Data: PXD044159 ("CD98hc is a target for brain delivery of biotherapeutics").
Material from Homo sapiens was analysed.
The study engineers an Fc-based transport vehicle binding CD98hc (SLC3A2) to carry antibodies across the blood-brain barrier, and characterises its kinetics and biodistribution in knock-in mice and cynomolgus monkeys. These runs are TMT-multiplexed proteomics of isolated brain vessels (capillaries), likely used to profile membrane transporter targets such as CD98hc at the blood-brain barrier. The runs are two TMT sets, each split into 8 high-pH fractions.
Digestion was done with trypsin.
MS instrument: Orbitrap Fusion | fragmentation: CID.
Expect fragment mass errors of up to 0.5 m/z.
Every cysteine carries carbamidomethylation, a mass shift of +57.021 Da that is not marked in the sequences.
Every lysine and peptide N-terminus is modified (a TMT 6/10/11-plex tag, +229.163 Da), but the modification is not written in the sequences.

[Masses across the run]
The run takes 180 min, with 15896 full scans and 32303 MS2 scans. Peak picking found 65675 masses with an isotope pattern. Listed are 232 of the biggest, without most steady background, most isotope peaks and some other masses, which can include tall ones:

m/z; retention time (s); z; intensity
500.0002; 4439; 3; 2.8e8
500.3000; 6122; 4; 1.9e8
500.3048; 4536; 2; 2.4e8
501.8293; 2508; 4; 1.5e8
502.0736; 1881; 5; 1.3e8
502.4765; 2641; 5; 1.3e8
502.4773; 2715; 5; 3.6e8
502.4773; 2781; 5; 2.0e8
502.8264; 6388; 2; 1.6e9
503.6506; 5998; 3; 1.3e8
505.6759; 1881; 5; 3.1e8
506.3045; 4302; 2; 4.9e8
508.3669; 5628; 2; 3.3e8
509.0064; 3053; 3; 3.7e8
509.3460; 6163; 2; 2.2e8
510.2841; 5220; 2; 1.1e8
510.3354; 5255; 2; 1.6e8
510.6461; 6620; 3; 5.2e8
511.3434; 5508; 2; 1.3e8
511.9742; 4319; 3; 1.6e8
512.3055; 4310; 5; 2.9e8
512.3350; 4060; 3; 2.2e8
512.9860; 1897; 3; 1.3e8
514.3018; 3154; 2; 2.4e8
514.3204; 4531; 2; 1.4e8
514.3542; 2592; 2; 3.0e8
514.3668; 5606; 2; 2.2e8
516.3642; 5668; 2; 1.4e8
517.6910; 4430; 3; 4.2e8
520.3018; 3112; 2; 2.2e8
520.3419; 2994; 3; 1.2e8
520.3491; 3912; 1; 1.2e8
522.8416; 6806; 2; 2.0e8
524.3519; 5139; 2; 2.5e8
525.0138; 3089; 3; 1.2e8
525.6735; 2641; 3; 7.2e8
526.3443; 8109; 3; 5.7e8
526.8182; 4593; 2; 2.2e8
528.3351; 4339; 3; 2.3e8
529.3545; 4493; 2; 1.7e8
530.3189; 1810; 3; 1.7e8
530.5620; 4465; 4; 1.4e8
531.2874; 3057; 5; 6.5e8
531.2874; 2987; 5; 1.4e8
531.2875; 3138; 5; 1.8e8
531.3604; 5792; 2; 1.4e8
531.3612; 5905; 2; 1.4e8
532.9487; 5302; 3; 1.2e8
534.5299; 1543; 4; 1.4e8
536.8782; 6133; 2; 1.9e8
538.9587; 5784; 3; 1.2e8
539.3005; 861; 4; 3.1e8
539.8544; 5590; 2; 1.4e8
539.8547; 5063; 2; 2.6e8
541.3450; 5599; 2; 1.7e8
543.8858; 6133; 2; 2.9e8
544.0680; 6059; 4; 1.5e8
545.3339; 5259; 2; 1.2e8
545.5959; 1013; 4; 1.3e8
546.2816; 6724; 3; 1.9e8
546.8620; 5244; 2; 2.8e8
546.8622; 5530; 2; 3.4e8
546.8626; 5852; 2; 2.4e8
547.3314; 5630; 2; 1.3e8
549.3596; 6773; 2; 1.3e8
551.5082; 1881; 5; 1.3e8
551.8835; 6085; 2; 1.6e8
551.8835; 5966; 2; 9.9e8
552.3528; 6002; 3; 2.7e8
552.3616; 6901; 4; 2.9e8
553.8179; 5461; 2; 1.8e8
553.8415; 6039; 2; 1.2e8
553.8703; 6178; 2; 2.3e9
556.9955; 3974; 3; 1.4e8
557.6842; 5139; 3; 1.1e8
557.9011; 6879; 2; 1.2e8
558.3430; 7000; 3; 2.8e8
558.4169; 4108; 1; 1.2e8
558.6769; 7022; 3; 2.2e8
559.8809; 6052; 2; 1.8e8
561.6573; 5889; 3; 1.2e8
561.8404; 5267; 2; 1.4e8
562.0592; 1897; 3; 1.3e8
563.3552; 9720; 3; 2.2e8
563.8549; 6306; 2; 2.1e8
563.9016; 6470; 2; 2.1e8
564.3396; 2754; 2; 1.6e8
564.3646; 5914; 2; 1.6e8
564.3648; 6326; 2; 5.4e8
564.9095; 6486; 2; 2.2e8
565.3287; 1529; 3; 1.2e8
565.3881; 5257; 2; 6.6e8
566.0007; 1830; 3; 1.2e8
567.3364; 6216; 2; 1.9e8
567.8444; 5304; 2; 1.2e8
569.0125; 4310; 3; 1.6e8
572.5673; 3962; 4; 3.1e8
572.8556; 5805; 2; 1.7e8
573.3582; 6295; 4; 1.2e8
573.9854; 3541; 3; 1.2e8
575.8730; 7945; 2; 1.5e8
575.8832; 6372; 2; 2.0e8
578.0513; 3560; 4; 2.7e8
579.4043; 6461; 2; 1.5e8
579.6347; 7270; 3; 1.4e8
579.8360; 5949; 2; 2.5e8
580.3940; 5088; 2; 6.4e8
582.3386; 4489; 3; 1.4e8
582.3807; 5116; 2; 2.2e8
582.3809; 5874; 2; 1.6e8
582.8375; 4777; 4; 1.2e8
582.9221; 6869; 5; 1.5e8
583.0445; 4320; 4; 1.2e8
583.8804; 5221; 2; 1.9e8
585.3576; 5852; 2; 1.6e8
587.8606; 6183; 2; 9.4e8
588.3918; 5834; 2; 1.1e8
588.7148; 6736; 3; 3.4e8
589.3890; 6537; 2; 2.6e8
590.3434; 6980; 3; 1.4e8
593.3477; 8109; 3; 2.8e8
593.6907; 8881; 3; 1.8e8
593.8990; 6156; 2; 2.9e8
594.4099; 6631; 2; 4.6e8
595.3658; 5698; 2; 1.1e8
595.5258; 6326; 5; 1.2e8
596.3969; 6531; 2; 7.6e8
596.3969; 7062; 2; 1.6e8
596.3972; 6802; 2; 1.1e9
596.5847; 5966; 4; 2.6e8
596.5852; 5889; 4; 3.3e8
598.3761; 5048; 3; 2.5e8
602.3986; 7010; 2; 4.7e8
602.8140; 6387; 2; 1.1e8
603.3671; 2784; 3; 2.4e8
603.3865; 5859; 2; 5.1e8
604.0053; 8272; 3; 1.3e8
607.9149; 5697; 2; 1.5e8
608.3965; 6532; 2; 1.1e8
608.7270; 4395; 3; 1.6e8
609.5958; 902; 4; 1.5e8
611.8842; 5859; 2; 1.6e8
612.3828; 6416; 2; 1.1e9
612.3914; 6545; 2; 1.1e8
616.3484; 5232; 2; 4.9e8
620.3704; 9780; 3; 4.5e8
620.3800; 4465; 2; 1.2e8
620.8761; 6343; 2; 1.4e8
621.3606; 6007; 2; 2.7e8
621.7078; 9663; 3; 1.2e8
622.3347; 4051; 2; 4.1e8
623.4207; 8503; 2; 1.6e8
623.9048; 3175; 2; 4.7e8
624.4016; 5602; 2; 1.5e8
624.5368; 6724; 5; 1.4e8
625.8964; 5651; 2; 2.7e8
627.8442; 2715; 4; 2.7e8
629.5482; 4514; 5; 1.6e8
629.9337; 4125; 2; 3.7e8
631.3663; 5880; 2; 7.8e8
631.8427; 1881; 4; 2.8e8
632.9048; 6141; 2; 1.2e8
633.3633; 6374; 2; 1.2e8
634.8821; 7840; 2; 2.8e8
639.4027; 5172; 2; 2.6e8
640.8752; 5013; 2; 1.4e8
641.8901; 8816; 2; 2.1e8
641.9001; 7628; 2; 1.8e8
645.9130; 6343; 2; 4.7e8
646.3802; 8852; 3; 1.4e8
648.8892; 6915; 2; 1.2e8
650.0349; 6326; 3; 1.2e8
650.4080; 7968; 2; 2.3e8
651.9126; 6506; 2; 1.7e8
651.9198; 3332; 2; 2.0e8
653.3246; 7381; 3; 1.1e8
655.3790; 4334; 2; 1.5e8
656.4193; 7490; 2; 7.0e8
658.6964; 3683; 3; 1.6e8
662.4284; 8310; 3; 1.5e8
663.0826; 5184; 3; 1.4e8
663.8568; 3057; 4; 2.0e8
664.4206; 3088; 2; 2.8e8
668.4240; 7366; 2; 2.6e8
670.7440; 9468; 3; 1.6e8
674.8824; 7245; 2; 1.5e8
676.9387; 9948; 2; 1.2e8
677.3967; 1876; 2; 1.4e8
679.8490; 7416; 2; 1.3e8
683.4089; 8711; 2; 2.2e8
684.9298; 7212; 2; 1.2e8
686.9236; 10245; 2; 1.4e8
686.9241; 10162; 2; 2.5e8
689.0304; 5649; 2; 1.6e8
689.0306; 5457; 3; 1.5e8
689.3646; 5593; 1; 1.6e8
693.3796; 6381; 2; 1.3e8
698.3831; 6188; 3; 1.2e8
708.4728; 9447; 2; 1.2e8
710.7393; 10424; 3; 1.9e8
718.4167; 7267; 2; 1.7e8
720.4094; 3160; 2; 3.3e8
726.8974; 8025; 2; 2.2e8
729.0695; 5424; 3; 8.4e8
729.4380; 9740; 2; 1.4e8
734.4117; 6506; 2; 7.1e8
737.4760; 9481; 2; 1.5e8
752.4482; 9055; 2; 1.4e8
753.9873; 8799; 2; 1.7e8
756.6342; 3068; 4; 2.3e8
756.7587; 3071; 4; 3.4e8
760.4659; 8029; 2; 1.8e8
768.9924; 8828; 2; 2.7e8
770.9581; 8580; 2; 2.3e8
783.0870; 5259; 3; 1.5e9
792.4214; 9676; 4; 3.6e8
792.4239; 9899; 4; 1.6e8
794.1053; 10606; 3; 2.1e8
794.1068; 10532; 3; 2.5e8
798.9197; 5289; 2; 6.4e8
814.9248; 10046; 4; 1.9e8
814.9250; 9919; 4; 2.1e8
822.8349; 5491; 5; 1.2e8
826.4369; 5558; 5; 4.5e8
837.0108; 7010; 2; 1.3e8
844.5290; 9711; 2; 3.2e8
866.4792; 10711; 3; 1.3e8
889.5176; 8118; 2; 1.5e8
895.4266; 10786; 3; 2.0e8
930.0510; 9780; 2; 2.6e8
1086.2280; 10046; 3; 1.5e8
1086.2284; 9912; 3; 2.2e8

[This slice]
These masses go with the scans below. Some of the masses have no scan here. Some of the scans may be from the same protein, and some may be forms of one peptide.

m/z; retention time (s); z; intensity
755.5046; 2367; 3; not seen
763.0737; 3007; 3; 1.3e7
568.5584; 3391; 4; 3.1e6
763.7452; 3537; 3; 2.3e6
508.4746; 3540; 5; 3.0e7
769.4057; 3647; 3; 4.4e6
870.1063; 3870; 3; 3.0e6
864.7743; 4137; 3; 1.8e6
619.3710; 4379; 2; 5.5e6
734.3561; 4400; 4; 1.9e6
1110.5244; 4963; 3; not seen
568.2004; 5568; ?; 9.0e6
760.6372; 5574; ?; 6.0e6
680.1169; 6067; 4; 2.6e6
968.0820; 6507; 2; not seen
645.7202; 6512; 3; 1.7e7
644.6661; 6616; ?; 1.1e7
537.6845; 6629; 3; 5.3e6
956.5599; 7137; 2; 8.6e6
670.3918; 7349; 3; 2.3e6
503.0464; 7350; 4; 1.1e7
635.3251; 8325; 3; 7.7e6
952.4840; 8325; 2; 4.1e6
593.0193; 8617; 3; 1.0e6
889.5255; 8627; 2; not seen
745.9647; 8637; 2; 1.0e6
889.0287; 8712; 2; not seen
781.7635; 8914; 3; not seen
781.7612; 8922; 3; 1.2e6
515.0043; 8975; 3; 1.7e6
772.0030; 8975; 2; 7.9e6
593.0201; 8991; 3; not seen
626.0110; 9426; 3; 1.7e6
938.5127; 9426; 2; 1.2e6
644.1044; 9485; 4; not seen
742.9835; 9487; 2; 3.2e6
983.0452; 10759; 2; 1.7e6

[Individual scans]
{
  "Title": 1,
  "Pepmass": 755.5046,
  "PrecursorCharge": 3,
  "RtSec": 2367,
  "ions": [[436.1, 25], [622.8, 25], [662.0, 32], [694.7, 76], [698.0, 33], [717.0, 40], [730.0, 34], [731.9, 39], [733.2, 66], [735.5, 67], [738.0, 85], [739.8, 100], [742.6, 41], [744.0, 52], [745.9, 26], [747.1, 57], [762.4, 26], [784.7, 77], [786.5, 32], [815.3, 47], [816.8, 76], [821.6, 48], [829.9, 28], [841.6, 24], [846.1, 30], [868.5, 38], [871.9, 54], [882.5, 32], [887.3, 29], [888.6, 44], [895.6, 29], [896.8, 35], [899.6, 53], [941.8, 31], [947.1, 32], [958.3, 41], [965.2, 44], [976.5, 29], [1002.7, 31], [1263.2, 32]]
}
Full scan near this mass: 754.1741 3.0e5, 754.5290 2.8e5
Call: no peptide assigned

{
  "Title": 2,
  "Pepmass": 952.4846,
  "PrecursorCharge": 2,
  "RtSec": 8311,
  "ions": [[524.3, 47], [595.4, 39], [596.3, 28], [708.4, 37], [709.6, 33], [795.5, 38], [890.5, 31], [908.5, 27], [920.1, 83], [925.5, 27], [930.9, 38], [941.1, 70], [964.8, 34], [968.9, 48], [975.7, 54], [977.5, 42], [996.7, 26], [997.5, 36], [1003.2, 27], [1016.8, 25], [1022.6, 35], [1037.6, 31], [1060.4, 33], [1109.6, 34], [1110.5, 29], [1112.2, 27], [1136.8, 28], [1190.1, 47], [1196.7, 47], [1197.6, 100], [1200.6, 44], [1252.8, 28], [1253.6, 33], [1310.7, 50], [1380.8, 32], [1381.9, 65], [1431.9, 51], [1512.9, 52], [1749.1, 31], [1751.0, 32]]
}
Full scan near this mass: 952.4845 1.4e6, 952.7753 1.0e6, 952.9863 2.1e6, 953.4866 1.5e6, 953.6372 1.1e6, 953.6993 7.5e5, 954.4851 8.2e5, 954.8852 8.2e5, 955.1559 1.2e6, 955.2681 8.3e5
Call: YMALSLQSFCPTTR, very likely
Source protein: AMP deaminase 2 (AMPD2, Q01433)
Peak assignments:
  996.7 y8
  1109.6 y9
  1196.7 y10
  1380.8 y12
  524.3 b2
  595.4 b3
  708.4 b4
  795.5 b5
  908.5 b6
  890.5 b6-H2O
  1252.8 b9-H2O
  1110.5 y9 M+1

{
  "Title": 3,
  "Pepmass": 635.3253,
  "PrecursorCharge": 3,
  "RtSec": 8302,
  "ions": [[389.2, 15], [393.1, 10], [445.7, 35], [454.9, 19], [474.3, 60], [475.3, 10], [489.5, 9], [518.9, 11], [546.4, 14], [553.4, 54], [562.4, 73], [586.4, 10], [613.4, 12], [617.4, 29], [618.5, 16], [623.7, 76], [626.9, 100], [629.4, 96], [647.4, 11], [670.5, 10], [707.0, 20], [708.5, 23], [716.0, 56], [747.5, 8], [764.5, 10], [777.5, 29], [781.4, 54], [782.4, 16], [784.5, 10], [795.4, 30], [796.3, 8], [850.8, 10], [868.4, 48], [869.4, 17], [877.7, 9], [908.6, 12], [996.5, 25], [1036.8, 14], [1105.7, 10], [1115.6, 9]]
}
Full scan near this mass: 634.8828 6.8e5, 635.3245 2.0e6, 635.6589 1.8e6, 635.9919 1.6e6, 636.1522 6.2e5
The same neutral mass as scan 2, in a different charge state and at about the same time. Shared peaks include that scan's b4, b5, b6 and y8.
Call: YMALSLQSFCPTTR, near certain
Source protein: AMP deaminase 2 (AMPD2, Q01433)
Peak assignments:
  474.3 y4
  781.4 y6
  868.4 y7
  996.5 y8
  393.1 b1
  708.5 b4
  795.4 b5
  908.6 b6
  518.9 b7 2+
  562.4 b8 2+
  716.0 b10 2+
  764.5 b11 2+
  546.4 y9-H2O 2+
  747.5 y13-H2O 2+
  777.5 b5-H2O
  553.4 b8-H2O 2+
  626.9 b9-H2O 2+
  707.0 b10-H2O 2+
  629.4 parent-H2O 3+
  475.3 y4 M+1
  782.4 y6 M+1
  796.3 b5 M+1
  869.4 y7 M+1

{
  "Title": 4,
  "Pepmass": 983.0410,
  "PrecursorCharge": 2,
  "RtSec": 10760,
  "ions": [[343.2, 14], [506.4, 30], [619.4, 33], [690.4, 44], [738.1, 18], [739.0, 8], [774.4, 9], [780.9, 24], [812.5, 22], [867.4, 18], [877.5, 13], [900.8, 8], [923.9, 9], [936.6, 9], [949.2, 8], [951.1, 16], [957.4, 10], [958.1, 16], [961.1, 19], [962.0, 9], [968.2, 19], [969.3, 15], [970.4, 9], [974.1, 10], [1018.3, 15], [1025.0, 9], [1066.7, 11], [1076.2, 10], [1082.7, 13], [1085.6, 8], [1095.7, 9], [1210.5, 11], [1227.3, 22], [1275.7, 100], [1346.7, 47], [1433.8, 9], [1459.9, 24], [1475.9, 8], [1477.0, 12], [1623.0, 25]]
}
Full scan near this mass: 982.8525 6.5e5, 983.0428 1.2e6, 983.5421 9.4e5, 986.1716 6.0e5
Call: LYLAPLTTCGNLPFR, very likely
Source protein: tRNA-dihydrouridine(47) synthase [NAD(P)(+)]-like (DUS3L, Q96G46)
Peak assignments:
  1275.7 y11
  1346.7 y12
  1459.9 y13
  1623.0 y14
  343.2 b1
  506.4 b2
  619.4 b3
  690.4 b4
  900.8 b6
  1433.8 b11
  974.1 parent-H2O 2+

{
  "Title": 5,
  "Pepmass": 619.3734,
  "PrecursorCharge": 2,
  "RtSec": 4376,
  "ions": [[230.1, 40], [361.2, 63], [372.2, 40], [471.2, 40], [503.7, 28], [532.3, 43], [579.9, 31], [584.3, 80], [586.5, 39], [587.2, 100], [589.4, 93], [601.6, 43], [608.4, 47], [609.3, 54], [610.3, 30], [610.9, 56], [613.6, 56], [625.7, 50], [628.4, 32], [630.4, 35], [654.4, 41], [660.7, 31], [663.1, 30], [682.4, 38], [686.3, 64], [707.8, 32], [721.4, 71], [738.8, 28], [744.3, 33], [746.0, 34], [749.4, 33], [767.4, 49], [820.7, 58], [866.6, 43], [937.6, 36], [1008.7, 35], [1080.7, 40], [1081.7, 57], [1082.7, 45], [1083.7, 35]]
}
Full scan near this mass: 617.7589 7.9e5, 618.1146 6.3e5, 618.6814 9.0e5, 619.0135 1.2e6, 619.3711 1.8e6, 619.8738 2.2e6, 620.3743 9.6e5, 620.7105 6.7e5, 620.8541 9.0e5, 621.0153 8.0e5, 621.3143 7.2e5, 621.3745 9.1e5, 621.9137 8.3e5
Call: AAVLHVWGR, near certain
Source protein: Integrin alpha-7 (ITGA7, Q13683)
Peak assignments:
  654.4 y5
  767.4 y6
  866.6 y7
  937.6 y8
  372.2 b2
  471.2 b3
  584.3 b4
  721.4 b5
  820.7 b6
  503.7 b7 2+

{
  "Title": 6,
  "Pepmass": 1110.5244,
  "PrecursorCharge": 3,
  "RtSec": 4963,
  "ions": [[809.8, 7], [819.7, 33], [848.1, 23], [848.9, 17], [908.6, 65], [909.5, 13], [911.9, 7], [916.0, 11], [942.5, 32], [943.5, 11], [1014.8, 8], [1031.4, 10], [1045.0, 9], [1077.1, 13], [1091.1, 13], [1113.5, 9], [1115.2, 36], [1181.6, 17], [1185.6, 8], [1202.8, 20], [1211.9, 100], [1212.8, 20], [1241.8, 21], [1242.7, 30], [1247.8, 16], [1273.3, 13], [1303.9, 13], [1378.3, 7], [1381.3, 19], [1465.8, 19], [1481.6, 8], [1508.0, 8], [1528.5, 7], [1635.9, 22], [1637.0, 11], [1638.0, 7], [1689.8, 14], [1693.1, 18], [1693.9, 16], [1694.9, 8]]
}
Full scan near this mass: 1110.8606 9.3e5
Call: GLP[Oxidation]GP[Oxidation]PGAP[Oxidation]GPQGFQGPP[Oxidation]GEP[Oxidation]GEPGASGP[Oxidation]MGPR, long shot; else GLP[Oxidation]GP[Oxidation]PGAP[Oxidation]GPQGFQGP[Oxidation]PGEP[Oxidation]GEP[Oxidation]GASGPMGPR, long shot; else GLP[Oxidation]GPP[Oxidation]GAP[Oxidation]GPQGFQGP[Oxidation]PGEP[Oxidation]GEPGASGP[Oxidation]MGPR, long shot
These differ only in where the modification sits.
Source protein: Collagen alpha-1(I) chain (COL1A1, P02452), if the peptide is right
Peak assignments, assuming the first:
  942.5 y10
  1241.8 y13
  819.7 y17 2+
  848.1 y18 2+
  911.9 y19 2+
  1211.9 y25 2+
  1465.8 y31 2+
  908.6 b8
  1303.9 b12
  1508.0 b14
  1635.9 b15
  1693.1 b16
  1045.0 b20 2+
  1242.7 b24 2+
  1202.8 y25-H2O 2+
  1185.6 b23-H2O 2+
  909.5 b8 M+1
  943.5 y10 M+1
  1637.0 b15 M+1
  1693.9 b16 M+1

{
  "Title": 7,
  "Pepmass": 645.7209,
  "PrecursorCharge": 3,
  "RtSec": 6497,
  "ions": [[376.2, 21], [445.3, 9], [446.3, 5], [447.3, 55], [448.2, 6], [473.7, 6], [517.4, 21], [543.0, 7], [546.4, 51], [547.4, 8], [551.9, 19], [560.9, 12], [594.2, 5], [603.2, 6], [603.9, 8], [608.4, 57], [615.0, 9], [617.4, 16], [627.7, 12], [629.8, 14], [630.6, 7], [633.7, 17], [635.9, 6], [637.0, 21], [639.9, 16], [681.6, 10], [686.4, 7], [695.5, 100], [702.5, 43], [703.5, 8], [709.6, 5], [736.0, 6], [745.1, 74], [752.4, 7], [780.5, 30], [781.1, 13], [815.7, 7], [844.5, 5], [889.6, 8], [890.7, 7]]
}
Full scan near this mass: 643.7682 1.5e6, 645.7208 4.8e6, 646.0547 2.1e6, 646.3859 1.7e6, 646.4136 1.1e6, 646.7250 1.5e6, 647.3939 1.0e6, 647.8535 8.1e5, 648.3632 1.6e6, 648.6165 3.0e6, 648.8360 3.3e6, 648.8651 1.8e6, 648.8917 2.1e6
Call: VFIYHGSSLGVVAK, near certain
Source protein: Integrin alpha-7 (ITGA7, Q13683)
Peak assignments:
  376.2 y1
  447.3 y2
  546.4 y3
  702.5 y5
  752.4 b4
  889.6 b5
  445.3 b5 2+
  517.4 b7 2+
  560.9 b8 2+
  617.4 b9 2+
  695.5 b11 2+
  745.1 b12 2+
  780.5 b13 2+
  551.9 b8-H2O 2+
  608.4 b9-H2O 2+
  637.0 b10-H2O 2+
  686.4 b11-H2O 2+
  736.0 b12-H2O 2+
  639.9 parent-H2O 3+
  448.2 y2 M+1
  547.4 y3 M+1
  703.5 y5 M+1

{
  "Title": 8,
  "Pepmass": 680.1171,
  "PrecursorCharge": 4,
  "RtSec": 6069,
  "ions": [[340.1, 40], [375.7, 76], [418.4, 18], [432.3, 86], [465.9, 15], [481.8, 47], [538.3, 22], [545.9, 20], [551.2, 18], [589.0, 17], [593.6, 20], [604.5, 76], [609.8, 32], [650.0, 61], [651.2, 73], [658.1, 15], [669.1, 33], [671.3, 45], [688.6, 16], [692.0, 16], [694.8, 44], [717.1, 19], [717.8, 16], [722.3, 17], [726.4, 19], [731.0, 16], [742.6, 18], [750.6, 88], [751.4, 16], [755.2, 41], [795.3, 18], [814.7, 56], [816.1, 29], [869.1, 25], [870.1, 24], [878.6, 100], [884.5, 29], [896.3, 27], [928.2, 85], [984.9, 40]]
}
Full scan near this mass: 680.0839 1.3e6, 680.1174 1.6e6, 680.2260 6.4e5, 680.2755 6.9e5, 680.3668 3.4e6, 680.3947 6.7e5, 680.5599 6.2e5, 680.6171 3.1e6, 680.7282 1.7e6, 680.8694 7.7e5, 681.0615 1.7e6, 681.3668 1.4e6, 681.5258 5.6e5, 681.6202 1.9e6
Call: AIHQALVQQGSAFADRPAFASFR, very likely
Source protein: Cytochrome P450 1B1 (CYP1B1, Q16678)
Peak assignments:
  795.3 y7
  814.7 y15 2+
  878.6 y16 2+
  928.2 y17 2+
  984.9 y18 2+
  551.2 b3
  375.7 b5 2+
  432.3 b6 2+
  545.9 b8 2+
  609.8 b9 2+
  481.8 y13 3+ or b7 2+
  722.3 y13 2+ or a5
  750.6 y14 2+ or b5

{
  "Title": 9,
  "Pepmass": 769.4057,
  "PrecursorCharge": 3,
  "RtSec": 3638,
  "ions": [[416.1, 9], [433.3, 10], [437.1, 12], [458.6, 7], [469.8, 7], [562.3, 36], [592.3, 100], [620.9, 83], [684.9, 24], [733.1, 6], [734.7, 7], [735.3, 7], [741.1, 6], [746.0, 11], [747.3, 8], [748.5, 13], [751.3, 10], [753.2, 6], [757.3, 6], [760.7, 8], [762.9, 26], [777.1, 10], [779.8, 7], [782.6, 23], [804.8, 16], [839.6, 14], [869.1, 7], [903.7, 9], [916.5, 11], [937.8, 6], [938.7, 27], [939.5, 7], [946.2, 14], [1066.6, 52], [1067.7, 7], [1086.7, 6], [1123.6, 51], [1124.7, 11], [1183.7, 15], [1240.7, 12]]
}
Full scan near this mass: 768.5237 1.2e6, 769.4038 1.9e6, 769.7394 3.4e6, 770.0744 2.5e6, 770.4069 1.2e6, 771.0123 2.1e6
Call: GEP[Oxidation]GPVGVQGPP[Oxidation]GPAGEEGK, likely; else GEPGP[Oxidation]VGVQGPP[Oxidation]GPAGEEGK, long shot
These differ only in where the modification sits.
Source protein: Collagen alpha-1(I) chain (COL1A1, P02452), if the peptide is right
Peak assignments, assuming the first:
  433.3 y2
  562.3 y3
  748.5 y5
  916.5 y7
  1086.7 y9
  1183.7 y10
  592.3 y10 2+
  1240.7 y11
  620.9 y11 2+
  684.9 y12 2+
  734.7 y13 2+
  762.9 y14 2+
  946.2 y18 2+
  416.1 b2
  782.6 b6
  839.6 b7
  938.7 b8
  469.8 b8 2+
  1066.6 b9
  1123.6 b10
  735.3 b14-H2O 2+
  1067.7 b9 M+1
  1124.7 b10 M+1

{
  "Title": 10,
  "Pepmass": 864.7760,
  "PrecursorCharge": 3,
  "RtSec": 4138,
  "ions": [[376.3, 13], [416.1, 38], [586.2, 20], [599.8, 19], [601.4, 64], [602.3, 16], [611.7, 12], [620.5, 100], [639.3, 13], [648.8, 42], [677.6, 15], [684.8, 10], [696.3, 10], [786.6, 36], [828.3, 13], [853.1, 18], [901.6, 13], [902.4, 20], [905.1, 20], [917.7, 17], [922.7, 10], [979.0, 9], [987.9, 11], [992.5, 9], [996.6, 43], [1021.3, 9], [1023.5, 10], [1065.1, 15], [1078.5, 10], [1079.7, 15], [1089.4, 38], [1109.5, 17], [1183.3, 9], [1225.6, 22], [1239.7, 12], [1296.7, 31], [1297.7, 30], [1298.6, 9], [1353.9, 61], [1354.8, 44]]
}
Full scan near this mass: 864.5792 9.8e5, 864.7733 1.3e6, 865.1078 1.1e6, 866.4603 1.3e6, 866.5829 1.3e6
Call: GEP[Oxidation]GPP[Oxidation]GPAGFAGPP[Oxidation]GADGQPGAK, likely
Source protein: Collagen alpha-1(I) chain (COL1A1, P02452), if the peptide is right
Peak assignments:
  376.3 y1
  601.4 y4
  901.6 y7
  1239.7 y11
  620.5 y11 2+
  684.8 y13 2+
  1089.4 y22 2+
  416.1 b2
  586.2 b4
  1078.5 b10
  1225.6 b11
  1353.9 b13
  677.6 b13 2+
  996.6 b20 2+
  1109.5 b23 2+
  1023.5 y21-H2O 2+
  648.8 y12 2+ or b12 2+
  786.6 y15 2+ or y6
  1296.7 y12 or b12
  602.3 y4 M+1
  1354.8 b13 M+1

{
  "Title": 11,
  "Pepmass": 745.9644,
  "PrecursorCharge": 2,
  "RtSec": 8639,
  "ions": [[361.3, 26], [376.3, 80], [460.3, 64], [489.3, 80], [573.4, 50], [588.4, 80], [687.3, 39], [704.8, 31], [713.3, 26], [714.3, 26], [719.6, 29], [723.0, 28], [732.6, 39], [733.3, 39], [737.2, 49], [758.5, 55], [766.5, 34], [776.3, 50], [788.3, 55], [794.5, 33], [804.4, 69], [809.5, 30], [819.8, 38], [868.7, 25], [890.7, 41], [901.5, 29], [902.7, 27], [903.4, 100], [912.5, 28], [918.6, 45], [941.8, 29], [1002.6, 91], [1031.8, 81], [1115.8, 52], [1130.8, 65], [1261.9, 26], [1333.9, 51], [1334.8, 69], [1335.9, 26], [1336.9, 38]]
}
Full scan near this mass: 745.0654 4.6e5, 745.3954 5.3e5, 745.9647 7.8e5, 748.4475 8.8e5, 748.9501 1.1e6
Call: MVLCAVVLK, near certain
Source protein: 3'-5' RNA helicase YTHDC2 (YTHDC2, Q9H6S0)
Peak assignments:
  376.3 y1
  489.3 y2
  588.4 y3
  758.5 y5
  918.6 y6
  1031.8 y7
  1130.8 y8
  361.3 b1
  460.3 b2
  573.4 b3
  733.3 b4
  804.4 b5
  903.4 b6
  1002.6 b7
  1115.8 b8
  901.5 y6-NH3
  737.2 parent-H2O 2+

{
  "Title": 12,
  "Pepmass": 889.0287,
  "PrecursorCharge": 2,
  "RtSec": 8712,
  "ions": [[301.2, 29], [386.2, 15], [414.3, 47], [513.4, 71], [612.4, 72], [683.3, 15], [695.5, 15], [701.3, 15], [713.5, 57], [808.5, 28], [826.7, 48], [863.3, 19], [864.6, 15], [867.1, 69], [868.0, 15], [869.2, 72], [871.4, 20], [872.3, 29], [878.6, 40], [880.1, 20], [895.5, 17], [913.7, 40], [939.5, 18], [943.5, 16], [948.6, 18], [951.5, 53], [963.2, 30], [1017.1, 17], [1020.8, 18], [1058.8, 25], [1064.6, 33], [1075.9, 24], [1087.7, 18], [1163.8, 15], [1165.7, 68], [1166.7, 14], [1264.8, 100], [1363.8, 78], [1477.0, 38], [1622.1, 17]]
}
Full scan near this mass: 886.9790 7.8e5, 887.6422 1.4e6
Call: AIVVTLSYSLQTPR, near certain
Source protein: Integrin alpha-7 (ITGA7, Q13683)
Peak assignments:
  701.3 y6
  864.6 y7
  951.5 y8
  1064.6 y9
  1165.7 y10
  1264.8 y11
  1363.8 y12
  1477.0 y13
  301.2 b1
  414.3 b2
  513.4 b3
  612.4 b4
  713.5 b5
  826.7 b6
  913.7 b7
  1163.8 b9
  695.5 b5-H2O
  808.5 b6-H2O
  1058.8 b8-H2O
  386.2 a2
  880.1 parent-H2O 2+
  1166.7 y10 M+1

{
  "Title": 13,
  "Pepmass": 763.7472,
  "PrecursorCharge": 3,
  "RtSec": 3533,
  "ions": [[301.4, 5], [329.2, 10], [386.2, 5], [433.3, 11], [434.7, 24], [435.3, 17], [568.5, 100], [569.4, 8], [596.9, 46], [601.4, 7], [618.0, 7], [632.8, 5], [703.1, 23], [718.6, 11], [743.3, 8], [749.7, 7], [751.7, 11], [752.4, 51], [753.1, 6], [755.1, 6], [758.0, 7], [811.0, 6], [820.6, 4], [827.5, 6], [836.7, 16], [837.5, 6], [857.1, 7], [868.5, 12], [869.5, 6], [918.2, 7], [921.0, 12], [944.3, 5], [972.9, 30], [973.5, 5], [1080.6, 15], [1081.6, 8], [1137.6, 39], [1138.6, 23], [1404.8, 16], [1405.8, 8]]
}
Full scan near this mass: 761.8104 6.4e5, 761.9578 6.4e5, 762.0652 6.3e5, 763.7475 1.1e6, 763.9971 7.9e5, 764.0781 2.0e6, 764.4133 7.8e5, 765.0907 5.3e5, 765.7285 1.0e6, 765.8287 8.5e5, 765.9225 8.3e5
Call: unassigned

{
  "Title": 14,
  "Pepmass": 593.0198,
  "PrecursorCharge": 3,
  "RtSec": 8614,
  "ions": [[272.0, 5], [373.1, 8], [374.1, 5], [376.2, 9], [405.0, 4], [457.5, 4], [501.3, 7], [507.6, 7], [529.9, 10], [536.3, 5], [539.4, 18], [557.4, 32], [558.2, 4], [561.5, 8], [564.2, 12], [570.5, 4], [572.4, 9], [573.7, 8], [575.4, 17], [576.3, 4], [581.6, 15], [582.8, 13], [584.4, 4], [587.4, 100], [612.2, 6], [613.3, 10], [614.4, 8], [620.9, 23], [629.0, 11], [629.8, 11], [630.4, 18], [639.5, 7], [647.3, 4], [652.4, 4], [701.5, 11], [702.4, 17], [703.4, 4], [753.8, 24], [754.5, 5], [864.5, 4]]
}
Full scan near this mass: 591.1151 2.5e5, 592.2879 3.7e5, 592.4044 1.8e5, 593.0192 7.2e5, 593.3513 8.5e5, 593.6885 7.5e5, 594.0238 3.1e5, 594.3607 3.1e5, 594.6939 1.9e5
Call: AIVVTLSYSLQTPR, near certain
Source protein: Integrin alpha-7 (ITGA7, Q13683)
Peak assignments:
  272.0 y2
  373.1 y3
  501.3 y4
  701.5 y6
  864.5 y7
  457.5 b7 2+
  753.8 b12 2+
  529.9 b8-H2O 2+
  629.8 b10-H2O 2+
  587.4 parent-H2O 3+

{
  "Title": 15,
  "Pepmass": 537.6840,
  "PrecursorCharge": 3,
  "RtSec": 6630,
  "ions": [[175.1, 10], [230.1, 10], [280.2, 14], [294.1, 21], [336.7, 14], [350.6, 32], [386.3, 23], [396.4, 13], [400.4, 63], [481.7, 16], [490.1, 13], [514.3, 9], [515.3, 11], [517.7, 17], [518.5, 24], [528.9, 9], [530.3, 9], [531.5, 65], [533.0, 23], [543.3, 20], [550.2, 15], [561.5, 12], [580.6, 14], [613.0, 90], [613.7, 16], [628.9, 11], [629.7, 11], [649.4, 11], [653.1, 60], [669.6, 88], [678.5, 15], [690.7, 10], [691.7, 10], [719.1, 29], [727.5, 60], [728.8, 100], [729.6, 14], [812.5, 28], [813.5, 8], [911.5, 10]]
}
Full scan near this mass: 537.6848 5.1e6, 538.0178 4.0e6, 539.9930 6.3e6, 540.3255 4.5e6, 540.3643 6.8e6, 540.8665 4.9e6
Call: KLVYVYLVR, near certain
Source protein: AP-3 complex subunit beta-1 (AP3B1, O00203) (or a close relative)
Peak assignments:
  175.1 y1
  550.2 y4
  649.4 y5
  812.5 y6
  911.5 y7
  294.1 b1 2+
  350.6 b2 2+
  400.4 b3 2+
  531.5 b5 2+
  613.0 b6 2+
  669.6 b7 2+
  719.1 b8 2+
  813.5 y6 M+1

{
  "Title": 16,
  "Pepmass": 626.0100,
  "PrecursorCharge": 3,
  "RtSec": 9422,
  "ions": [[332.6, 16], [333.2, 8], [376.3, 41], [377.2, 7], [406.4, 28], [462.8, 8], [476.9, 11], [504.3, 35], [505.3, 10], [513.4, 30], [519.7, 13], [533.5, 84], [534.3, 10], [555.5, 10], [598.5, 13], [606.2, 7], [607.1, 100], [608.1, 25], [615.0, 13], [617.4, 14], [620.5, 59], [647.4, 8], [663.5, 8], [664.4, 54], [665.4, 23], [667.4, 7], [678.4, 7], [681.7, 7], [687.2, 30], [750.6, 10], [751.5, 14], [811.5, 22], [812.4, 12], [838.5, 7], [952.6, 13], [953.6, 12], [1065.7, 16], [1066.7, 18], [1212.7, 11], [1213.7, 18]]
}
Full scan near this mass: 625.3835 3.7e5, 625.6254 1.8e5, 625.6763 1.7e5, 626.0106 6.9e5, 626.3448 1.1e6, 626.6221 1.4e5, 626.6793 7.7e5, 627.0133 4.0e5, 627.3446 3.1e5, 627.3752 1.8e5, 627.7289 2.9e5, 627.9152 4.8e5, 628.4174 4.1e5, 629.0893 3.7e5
Call: NLYAFNLFCQK, near certain
Source protein: Vam6/Vps39-like protein (VPS39, Q96JC1)
Peak assignments:
  376.3 y1
  504.3 y2
  664.4 y3
  811.5 y4
  406.4 y4 2+
  462.8 y5 2+
  519.7 y6 2+
  838.5 b5
  952.6 b6
  476.9 b6 2+
  1065.7 b7
  533.5 b7 2+
  1212.7 b8
  607.1 b8 2+
  687.2 b9 2+
  647.4 y3-NH3
  663.5 a4
  377.2 y1 M+1
  505.3 y2 M+1
  665.4 y3 M+1
  812.4 y4 M+1

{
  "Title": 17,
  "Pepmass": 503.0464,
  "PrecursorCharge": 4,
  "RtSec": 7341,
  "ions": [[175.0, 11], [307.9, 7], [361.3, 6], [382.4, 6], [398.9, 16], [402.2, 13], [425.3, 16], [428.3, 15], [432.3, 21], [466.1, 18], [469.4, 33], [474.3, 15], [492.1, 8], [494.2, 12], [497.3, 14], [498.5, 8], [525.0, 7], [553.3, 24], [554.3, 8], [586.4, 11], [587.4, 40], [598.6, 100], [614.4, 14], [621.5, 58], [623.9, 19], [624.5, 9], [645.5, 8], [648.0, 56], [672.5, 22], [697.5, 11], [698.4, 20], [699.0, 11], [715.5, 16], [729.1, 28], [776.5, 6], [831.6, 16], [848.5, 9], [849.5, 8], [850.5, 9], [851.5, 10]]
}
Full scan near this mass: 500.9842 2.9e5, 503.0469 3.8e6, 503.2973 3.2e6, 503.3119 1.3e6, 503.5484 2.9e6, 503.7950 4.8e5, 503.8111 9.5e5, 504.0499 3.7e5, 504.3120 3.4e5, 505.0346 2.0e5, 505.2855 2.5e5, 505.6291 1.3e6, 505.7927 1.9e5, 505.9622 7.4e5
Call: VVWTVFREPIQLHR, near certain
Source protein: Carbonic anhydrase 4 (CA4, P22748)
Peak assignments:
  175.0 y1
  425.3 y3
  553.3 y4
  382.4 y6 2+
  525.0 y8 2+
  598.6 y9 2+
  648.0 y10 2+
  432.3 y10 3+
  698.4 y11 2+
  466.1 y11 3+
  428.3 b2
  614.4 b3
  307.9 b3 2+
  715.5 b4
  623.9 b8 2+
  672.5 b9 2+
  729.1 b10 2+
  697.5 b4-H2O
  586.4 a3
  554.3 y4 M+1

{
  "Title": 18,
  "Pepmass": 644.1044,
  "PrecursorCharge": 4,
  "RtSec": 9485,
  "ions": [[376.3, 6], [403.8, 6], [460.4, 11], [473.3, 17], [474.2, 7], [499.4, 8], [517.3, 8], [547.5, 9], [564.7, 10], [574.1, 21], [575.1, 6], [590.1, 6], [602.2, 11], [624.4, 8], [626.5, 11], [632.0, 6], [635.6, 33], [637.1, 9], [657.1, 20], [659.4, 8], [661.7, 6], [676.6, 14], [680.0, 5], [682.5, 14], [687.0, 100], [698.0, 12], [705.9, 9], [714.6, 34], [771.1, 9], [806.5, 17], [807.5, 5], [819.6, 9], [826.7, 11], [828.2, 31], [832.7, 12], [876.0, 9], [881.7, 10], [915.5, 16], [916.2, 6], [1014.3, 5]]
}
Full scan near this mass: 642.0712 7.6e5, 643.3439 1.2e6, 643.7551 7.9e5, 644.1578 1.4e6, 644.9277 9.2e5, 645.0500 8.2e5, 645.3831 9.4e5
Call: TLGSAFLNIM[Oxidation]WPHEIANGK, very likely
Source protein: Integrin alpha-7 (ITGA7, Q13683)
Peak assignments:
  376.3 y1
  547.5 y3
  499.4 y7 2+
  714.6 y10 2+
  771.1 y11 2+
  828.2 y12 2+
  590.1 y13 3+
  659.4 b5
  806.5 b6
  460.4 b7 2+
  574.1 b9 2+
  1014.3 b16 2+
  632.0 y9-H2O 2+
  473.3 a3
  807.5 b6 M+1

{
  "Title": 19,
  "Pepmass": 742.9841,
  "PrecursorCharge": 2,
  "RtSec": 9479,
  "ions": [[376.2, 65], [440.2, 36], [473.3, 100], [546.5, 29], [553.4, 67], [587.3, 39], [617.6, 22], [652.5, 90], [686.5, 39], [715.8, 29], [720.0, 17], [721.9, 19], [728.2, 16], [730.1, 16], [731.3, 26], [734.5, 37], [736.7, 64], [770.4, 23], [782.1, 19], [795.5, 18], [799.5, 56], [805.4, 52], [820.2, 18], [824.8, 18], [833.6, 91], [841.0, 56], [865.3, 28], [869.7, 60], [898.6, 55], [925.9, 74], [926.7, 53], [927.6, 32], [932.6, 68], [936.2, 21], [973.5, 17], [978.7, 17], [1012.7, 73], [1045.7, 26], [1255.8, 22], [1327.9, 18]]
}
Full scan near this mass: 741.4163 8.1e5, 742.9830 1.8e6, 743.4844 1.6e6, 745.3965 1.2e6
Call: PLLVFVNPK, near certain
Source protein: Diacylglycerol kinase alpha (DGKA, P23743) (or a close relative)
Peak assignments:
  376.2 y1
  473.3 y2
  587.3 y3
  686.5 y4
  833.6 y5
  932.6 y6
  1045.7 y7
  440.2 b2
  553.4 b3
  652.5 b4
  799.5 b5
  898.6 b6
  1012.7 b7

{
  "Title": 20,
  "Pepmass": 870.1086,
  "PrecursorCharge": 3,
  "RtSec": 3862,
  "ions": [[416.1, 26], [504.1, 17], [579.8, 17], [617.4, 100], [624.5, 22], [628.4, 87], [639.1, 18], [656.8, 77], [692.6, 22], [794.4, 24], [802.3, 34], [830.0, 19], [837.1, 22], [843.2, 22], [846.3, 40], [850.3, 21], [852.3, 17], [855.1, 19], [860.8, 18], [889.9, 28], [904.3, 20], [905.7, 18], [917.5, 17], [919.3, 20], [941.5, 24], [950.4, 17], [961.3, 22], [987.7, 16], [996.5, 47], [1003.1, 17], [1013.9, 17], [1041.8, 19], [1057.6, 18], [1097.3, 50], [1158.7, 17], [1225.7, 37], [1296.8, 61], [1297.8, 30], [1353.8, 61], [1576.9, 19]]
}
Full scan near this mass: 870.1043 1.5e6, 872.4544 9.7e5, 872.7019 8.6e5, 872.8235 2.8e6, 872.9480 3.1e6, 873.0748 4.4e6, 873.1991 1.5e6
Call: GEP[Oxidation]GPP[Oxidation]GPAGFAGPP[Oxidation]GADGQP[Oxidation]GAK, toss-up; else GEP[Oxidation]GPPGP[Oxidation]AGFAGPP[Oxidation]GADGQP[Oxidation]GAK, long shot; else GEPGPP[Oxidation]GP[Oxidation]AGFAGPP[Oxidation]GADGQP[Oxidation]GAK, long shot
These differ only in where the modification sits.
Source protein: Collagen alpha-1(I) chain (COL1A1, P02452), if the peptide is right
Peak assignments, assuming the first:
  617.4 y4
  802.3 y6
  917.5 y7
  1158.7 y10
  579.8 y10 2+
  628.4 y11 2+
  656.8 y12 2+
  692.6 y13 2+
  794.4 y15 2+
  830.0 y16 2+
  1097.3 y22 2+
  416.1 b2
  950.4 b8
  1225.7 b11
  1296.8 b12
  1353.8 b13
  846.3 b17 2+
  904.3 b18 2+
  996.5 b20 2+
  1003.1 y20-H2O 2+
  987.7 b20-H2O 2+
  1297.8 b12 M+1

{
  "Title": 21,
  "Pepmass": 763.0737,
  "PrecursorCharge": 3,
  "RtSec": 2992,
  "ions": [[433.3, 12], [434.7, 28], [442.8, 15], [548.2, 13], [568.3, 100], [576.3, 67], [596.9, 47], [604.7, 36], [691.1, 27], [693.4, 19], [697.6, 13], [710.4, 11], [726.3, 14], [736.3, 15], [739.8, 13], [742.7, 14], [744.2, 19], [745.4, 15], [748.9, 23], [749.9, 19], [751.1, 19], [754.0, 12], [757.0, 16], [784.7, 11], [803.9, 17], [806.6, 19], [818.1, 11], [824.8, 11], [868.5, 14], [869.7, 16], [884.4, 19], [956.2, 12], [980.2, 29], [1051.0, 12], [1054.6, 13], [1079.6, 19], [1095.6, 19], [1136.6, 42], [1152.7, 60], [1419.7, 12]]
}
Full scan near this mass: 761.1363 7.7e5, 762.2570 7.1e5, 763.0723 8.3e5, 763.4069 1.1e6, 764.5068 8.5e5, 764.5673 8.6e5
Call: VGPP[Oxidation]GPSGNAGP[Oxidation]P[Oxidation]GPP[Oxidation]GPAGK, long shot; else VGP[Oxidation]P[Oxidation]GPSGNAGPP[Oxidation]GPP[Oxidation]GPAGK, long shot; else VGPP[Oxidation]GP[Oxidation]SGNAGPP[Oxidation]GPP[Oxidation]GPAGK, long shot; else VGPP[Oxidation]GPSGNAGPP[Oxidation]GPP[Oxidation]GP[Oxidation]AGK, long shot
These differ only in where the modification sits.
Source protein: Collagen alpha-1(I) chain (COL1A1, P02452), if the peptide is right
Peak assignments, assuming the first:
  433.3 y2
  868.5 y7
  434.7 y7 2+
  576.3 y10 2+
  604.7 y11 2+
  697.6 y13 2+
  726.3 y14 2+
  818.1 y16 2+
  980.2 y20 2+
  1079.6 b10
  1136.6 b11
  1419.7 b14
  710.4 b14 2+
  806.6 b16-H2O 2+
  757.0 parent-H2O 3+

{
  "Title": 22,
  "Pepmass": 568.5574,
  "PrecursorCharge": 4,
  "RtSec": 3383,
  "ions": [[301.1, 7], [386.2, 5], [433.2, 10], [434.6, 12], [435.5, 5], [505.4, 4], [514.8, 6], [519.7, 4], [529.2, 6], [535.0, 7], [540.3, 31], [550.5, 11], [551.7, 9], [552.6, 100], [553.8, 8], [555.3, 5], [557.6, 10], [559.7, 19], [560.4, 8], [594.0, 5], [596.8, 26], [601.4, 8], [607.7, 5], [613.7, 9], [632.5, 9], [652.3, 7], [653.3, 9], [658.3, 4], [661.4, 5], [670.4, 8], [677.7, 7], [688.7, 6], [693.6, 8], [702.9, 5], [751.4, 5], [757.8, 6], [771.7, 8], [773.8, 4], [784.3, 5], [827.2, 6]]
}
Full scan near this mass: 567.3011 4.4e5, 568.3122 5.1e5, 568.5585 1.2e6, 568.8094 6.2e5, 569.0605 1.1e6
Call: VGPP[Oxidation]GPSGNAGPP[Oxidation]GPP[Oxidation]GPAGK, long shot
Source protein: Collagen alpha-1(I) chain (COL1A1, P02452), if the peptide is right
Peak assignments:
  433.2 y2
  601.4 y4
  771.7 y6
  596.8 y11 2+
  632.5 y12 2+
  653.3 b5
  540.3 b10 2+

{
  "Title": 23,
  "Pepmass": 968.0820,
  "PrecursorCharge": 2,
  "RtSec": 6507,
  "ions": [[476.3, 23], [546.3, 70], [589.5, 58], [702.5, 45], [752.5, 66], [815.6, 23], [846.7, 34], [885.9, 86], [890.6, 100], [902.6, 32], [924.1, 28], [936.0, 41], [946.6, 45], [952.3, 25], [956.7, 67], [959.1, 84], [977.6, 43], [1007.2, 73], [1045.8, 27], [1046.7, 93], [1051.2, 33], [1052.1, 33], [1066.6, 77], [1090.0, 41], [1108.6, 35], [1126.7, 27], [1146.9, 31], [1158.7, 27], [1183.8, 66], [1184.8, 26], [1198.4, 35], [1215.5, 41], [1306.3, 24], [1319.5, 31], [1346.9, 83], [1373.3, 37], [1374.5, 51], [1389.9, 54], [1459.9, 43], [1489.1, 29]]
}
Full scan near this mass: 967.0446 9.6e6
The same neutral mass as scan 7, at another charge and at about the same time. The peaks in common include scan 7's b4, y3 and y5.
Call: VFIYHGSSLGVVAK, near certain
Source protein: Integrin alpha-7 (ITGA7, Q13683)
Peak assignments:
  546.3 y3
  702.5 y5
  815.6 y6
  902.6 y7
  1046.7 y9
  1183.8 y10
  1346.9 y11
  1459.9 y12
  476.3 b2
  589.5 b3
  752.5 b4
  946.6 b6
  1389.9 b11
  1489.1 b12
  959.1 parent-H2O 2+
  1184.8 y10 M+1

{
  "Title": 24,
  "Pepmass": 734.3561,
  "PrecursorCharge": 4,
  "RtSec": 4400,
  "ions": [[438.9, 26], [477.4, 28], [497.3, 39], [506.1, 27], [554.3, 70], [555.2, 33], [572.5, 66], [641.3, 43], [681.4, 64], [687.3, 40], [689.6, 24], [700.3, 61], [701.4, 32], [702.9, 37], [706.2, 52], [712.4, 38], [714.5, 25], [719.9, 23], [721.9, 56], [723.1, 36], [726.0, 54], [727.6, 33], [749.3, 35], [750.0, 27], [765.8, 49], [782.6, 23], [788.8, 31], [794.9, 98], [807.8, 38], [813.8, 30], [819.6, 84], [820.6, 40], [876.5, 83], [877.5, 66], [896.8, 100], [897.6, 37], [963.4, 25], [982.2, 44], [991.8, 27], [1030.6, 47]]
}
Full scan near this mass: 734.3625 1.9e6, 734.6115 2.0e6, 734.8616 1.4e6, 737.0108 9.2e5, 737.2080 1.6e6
Call: GFSGLQGPP[Oxidation]GPP[Oxidation]GSP[Oxidation]GEQGPSGASGPAGPR, long shot
Source protein: Collagen alpha-1(I) chain (COL1A1, P02452), if the peptide is right
Peak assignments:
  497.3 y5
  554.3 y6
  641.3 y7
  712.4 y8
  477.4 y11 2+
  506.1 y12 2+
  896.8 y20 2+
  819.6 b6
  876.5 b7
  438.9 b7 2+
  963.4 b18 2+
  991.8 b19 2+
  555.2 y6 M+1
  820.6 b6 M+1

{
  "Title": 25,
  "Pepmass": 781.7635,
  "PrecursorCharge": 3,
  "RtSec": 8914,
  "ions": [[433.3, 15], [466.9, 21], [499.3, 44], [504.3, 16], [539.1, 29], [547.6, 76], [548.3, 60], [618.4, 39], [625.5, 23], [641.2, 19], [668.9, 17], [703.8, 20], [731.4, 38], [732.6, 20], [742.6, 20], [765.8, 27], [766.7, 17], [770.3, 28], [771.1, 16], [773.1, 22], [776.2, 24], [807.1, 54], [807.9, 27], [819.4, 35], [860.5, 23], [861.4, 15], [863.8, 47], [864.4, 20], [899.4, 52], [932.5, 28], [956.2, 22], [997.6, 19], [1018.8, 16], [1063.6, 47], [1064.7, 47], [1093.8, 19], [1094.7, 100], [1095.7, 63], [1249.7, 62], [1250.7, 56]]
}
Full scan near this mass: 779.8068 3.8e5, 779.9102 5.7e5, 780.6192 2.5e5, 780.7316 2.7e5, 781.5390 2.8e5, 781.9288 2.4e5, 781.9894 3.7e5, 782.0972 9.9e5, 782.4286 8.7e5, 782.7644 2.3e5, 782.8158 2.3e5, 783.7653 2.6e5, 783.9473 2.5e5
Call: GSAFLNIMWPHEIANGK, near certain
Source protein: Integrin alpha-7 (ITGA7, Q13683)
Peak assignments:
  433.3 y2
  618.4 y4
  731.4 y5
  860.5 y6
  997.6 y7
  499.3 y7 2+
  1094.7 y8
  548.3 y8 2+
  641.2 y9 2+
  819.4 b6
  932.5 b7
  466.9 b7 2+
  1063.6 b8
  1249.7 b9
  625.5 b9 2+
  742.6 b11 2+
  807.1 b12 2+
  863.8 b13 2+
  899.4 b14 2+
  956.2 b15 2+
  539.1 y8-H2O 2+
  732.6 y5 M+1
  861.4 y6 M+1
  1095.7 y8 M+1
  1250.7 b9 M+1

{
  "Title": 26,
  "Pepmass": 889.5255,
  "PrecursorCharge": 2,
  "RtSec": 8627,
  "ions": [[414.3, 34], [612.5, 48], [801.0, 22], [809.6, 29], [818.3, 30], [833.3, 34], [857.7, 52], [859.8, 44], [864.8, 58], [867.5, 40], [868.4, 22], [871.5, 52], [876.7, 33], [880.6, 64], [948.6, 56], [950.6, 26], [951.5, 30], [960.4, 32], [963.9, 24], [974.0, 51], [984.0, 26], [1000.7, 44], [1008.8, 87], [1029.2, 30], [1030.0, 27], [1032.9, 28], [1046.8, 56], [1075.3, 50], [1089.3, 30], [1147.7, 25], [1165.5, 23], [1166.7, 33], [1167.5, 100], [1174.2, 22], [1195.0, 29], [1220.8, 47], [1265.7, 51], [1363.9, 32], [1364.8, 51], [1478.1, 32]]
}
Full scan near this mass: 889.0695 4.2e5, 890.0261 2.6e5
Call: AIVVTLSYSLQTPR with an M+1 precursor, toss-up
Source protein: Integrin alpha-7 (ITGA7, Q13683), if the peptide is right
Peak assignments:
  951.5 y8
  1165.5 y10
  1363.9 y12
  414.3 b2
  612.5 b4
  1147.7 y10-H2O
  809.6 b6-NH3

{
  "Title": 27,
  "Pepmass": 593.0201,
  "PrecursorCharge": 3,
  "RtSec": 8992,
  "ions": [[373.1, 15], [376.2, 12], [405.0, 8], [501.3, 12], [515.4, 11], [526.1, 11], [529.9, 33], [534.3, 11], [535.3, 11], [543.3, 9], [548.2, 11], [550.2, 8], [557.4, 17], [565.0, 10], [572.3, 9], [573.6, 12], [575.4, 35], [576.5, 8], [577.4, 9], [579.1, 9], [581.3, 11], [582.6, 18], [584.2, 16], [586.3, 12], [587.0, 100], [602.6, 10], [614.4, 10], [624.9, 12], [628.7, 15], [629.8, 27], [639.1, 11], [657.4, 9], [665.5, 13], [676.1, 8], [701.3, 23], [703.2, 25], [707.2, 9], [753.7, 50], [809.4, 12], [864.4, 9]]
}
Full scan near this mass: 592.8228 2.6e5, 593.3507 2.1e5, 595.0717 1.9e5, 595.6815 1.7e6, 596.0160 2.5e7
The same precursor as scan 14, but 6 min later. Shared peaks include scan 14's b12 2+, y3, y4, y6 and y7.
Call: AIVVTLSYSLQTPR, very likely
Source protein: Integrin alpha-7 (ITGA7, Q13683)
Peak assignments:
  373.1 y3
  501.3 y4
  614.4 y5
  701.3 y6
  864.4 y7
  582.6 b9 2+
  639.1 b10 2+
  703.2 b11 2+
  753.7 b12 2+
  529.9 b8-H2O 2+
  587.0 parent-H2O 3+

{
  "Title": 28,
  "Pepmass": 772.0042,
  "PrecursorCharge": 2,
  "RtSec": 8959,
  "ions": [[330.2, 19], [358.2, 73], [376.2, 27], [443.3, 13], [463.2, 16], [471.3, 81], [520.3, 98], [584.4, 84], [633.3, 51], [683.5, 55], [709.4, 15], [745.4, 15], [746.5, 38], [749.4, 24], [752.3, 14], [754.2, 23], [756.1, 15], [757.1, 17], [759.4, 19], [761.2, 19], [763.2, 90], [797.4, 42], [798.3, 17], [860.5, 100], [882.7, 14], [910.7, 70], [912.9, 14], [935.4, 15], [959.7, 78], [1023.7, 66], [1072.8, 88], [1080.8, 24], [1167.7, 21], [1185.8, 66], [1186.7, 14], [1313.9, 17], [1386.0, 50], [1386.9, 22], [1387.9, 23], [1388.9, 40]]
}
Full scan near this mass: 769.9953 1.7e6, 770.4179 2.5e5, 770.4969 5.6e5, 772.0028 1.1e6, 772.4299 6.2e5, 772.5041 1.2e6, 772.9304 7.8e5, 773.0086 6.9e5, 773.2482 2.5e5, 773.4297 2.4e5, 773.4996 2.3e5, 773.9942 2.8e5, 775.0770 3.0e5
Call: QIIVNLLGSK, near certain
Source protein: Synaptojanin-1 (SYNJ1, O43426)
Peak assignments:
  376.2 y1
  463.2 y2
  520.3 y3
  633.3 y4
  746.5 y5
  860.5 y6
  959.7 y7
  1072.8 y8
  1185.8 y9
  358.2 b1
  471.3 b2
  584.4 b3
  683.5 b4
  797.4 b5
  910.7 b6
  1023.7 b7
  1080.8 b8
  1167.7 b9
  330.2 a1
  443.3 a2
  882.7 a6
  763.2 parent-H2O 2+
  798.3 b5 M+1
  1186.7 y9 M+1

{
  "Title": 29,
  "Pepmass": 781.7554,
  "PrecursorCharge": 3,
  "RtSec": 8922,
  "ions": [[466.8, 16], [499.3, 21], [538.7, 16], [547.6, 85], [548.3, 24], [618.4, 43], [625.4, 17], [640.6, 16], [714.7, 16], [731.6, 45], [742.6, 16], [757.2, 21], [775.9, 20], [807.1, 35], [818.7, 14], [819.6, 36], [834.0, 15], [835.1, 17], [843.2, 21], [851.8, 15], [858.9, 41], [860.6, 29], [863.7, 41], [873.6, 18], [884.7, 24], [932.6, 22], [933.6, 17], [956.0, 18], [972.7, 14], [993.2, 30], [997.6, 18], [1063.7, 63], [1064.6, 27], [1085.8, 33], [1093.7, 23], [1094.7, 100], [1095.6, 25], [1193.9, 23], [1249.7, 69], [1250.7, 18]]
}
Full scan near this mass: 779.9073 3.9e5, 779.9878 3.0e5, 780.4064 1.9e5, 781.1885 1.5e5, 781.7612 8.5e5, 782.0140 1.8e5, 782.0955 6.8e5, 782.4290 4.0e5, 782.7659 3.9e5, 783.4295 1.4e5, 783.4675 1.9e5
The same precursor as scan 25 and at about the same time. Shared peaks include that scan's b13 2+, b15 2+, y4, y5, y6, y7, y7 2+ and y8.
Call: GSAFLNIMWPHEIANGK, very likely
Source protein: Integrin alpha-7 (ITGA7, Q13683)
Peak assignments:
  618.4 y4
  731.6 y5
  860.6 y6
  997.6 y7
  499.3 y7 2+
  1094.7 y8
  819.6 b6
  932.6 b7
  466.8 b7 2+
  1063.7 b8
  1249.7 b9
  625.4 b9 2+
  742.6 b11 2+
  807.1 b12 2+
  863.7 b13 2+
  956.0 b15 2+
  775.9 parent-H2O 3+
  933.6 b7 M+1
  1064.6 b8 M+1
  1095.6 y8 M+1
  1250.7 b9 M+1

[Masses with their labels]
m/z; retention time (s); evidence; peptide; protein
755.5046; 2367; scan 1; unlabelled; -
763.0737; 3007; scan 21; VGPP[Oxidation]GPSGNAGP[Oxidation]P[Oxidation]GPP[Oxidation]GPAGK (only a guess); COL1A1, if the peptide is right
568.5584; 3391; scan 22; VGPP[Oxidation]GPSGNAGPP[Oxidation]GPP[Oxidation]GPAGK (only a guess); COL1A1, if the peptide is right
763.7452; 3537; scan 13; unlabelled; -
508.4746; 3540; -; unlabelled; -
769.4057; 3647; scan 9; GEP[Oxidation]GPVGVQGPP[Oxidation]GPAGEEGK (uncertain); COL1A1, if the peptide is right
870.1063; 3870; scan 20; GEP[Oxidation]GPP[Oxidation]GPAGFAGPP[Oxidation]GADGQP[Oxidation]GAK (only a guess); COL1A1, if the peptide is right
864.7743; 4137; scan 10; GEP[Oxidation]GPP[Oxidation]GPAGFAGPP[Oxidation]GADGQPGAK (uncertain); COL1A1, if the peptide is right
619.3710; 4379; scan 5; AAVLHVWGR; ITGA7
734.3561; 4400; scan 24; GFSGLQGPP[Oxidation]GPP[Oxidation]GSP[Oxidation]GEQGPSGASGPAGPR (only a guess); COL1A1, if the peptide is right
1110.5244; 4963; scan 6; GLP[Oxidation]GP[Oxidation]PGAP[Oxidation]GPQGFQGPP[Oxidation]GEP[Oxidation]GEPGASGP[Oxidation]MGPR (only a guess); COL1A1, if the peptide is right
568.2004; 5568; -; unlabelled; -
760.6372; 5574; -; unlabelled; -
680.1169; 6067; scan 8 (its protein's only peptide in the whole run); AIHQALVQQGSAFADRPAFASFR; CYP1B1 (rests on one peptide)
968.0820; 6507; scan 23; VFIYHGSSLGVVAK; ITGA7
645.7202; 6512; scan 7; VFIYHGSSLGVVAK; ITGA7
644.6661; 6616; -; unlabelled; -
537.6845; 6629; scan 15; KLVYVYLVR; AP3B1 (or a close relative)
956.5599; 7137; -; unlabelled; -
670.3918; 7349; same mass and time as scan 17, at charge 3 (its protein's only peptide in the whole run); VVWTVFREPIQLHR; CA4 (rests on one peptide)
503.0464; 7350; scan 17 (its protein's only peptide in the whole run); VVWTVFREPIQLHR; CA4 (rests on one peptide)
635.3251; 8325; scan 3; YMALSLQSFCPTTR; AMPD2
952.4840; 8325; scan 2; YMALSLQSFCPTTR; AMPD2
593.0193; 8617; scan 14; AIVVTLSYSLQTPR; ITGA7
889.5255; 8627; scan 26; AIVVTLSYSLQTPR with an M+1 precursor (only a guess); ITGA7, if the peptide is right
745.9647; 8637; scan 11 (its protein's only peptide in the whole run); MVLCAVVLK; YTHDC2 (rests on one peptide)
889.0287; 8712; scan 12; AIVVTLSYSLQTPR; ITGA7
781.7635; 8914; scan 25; GSAFLNIMWPHEIANGK; ITGA7
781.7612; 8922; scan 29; GSAFLNIMWPHEIANGK; ITGA7
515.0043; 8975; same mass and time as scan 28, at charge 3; QIIVNLLGSK; SYNJ1
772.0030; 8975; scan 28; QIIVNLLGSK; SYNJ1
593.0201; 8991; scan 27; AIVVTLSYSLQTPR; ITGA7
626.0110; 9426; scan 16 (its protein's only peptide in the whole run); NLYAFNLFCQK; VPS39 (rests on one peptide)
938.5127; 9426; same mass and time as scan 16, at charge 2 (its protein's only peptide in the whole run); NLYAFNLFCQK; VPS39 (rests on one peptide)
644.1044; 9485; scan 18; TLGSAFLNIM[Oxidation]WPHEIANGK; ITGA7
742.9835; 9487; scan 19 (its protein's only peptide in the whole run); PLLVFVNPK; DGKA (or a close relative) (rests on one peptide)
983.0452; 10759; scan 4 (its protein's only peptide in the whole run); LYLAPLTTCGNLPFR; DUS3L (rests on one peptide)

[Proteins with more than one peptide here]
- Scans 5, 7, 12, 14, 18, 23, 25, 27 and 29: 5 peptides of Integrin alpha-7 (ITGA7, Q13683). These scans cover residues 455-468, 632-645, 899-917 and 1014-1022 of its 1181 residues. Scan 26 may belong here too.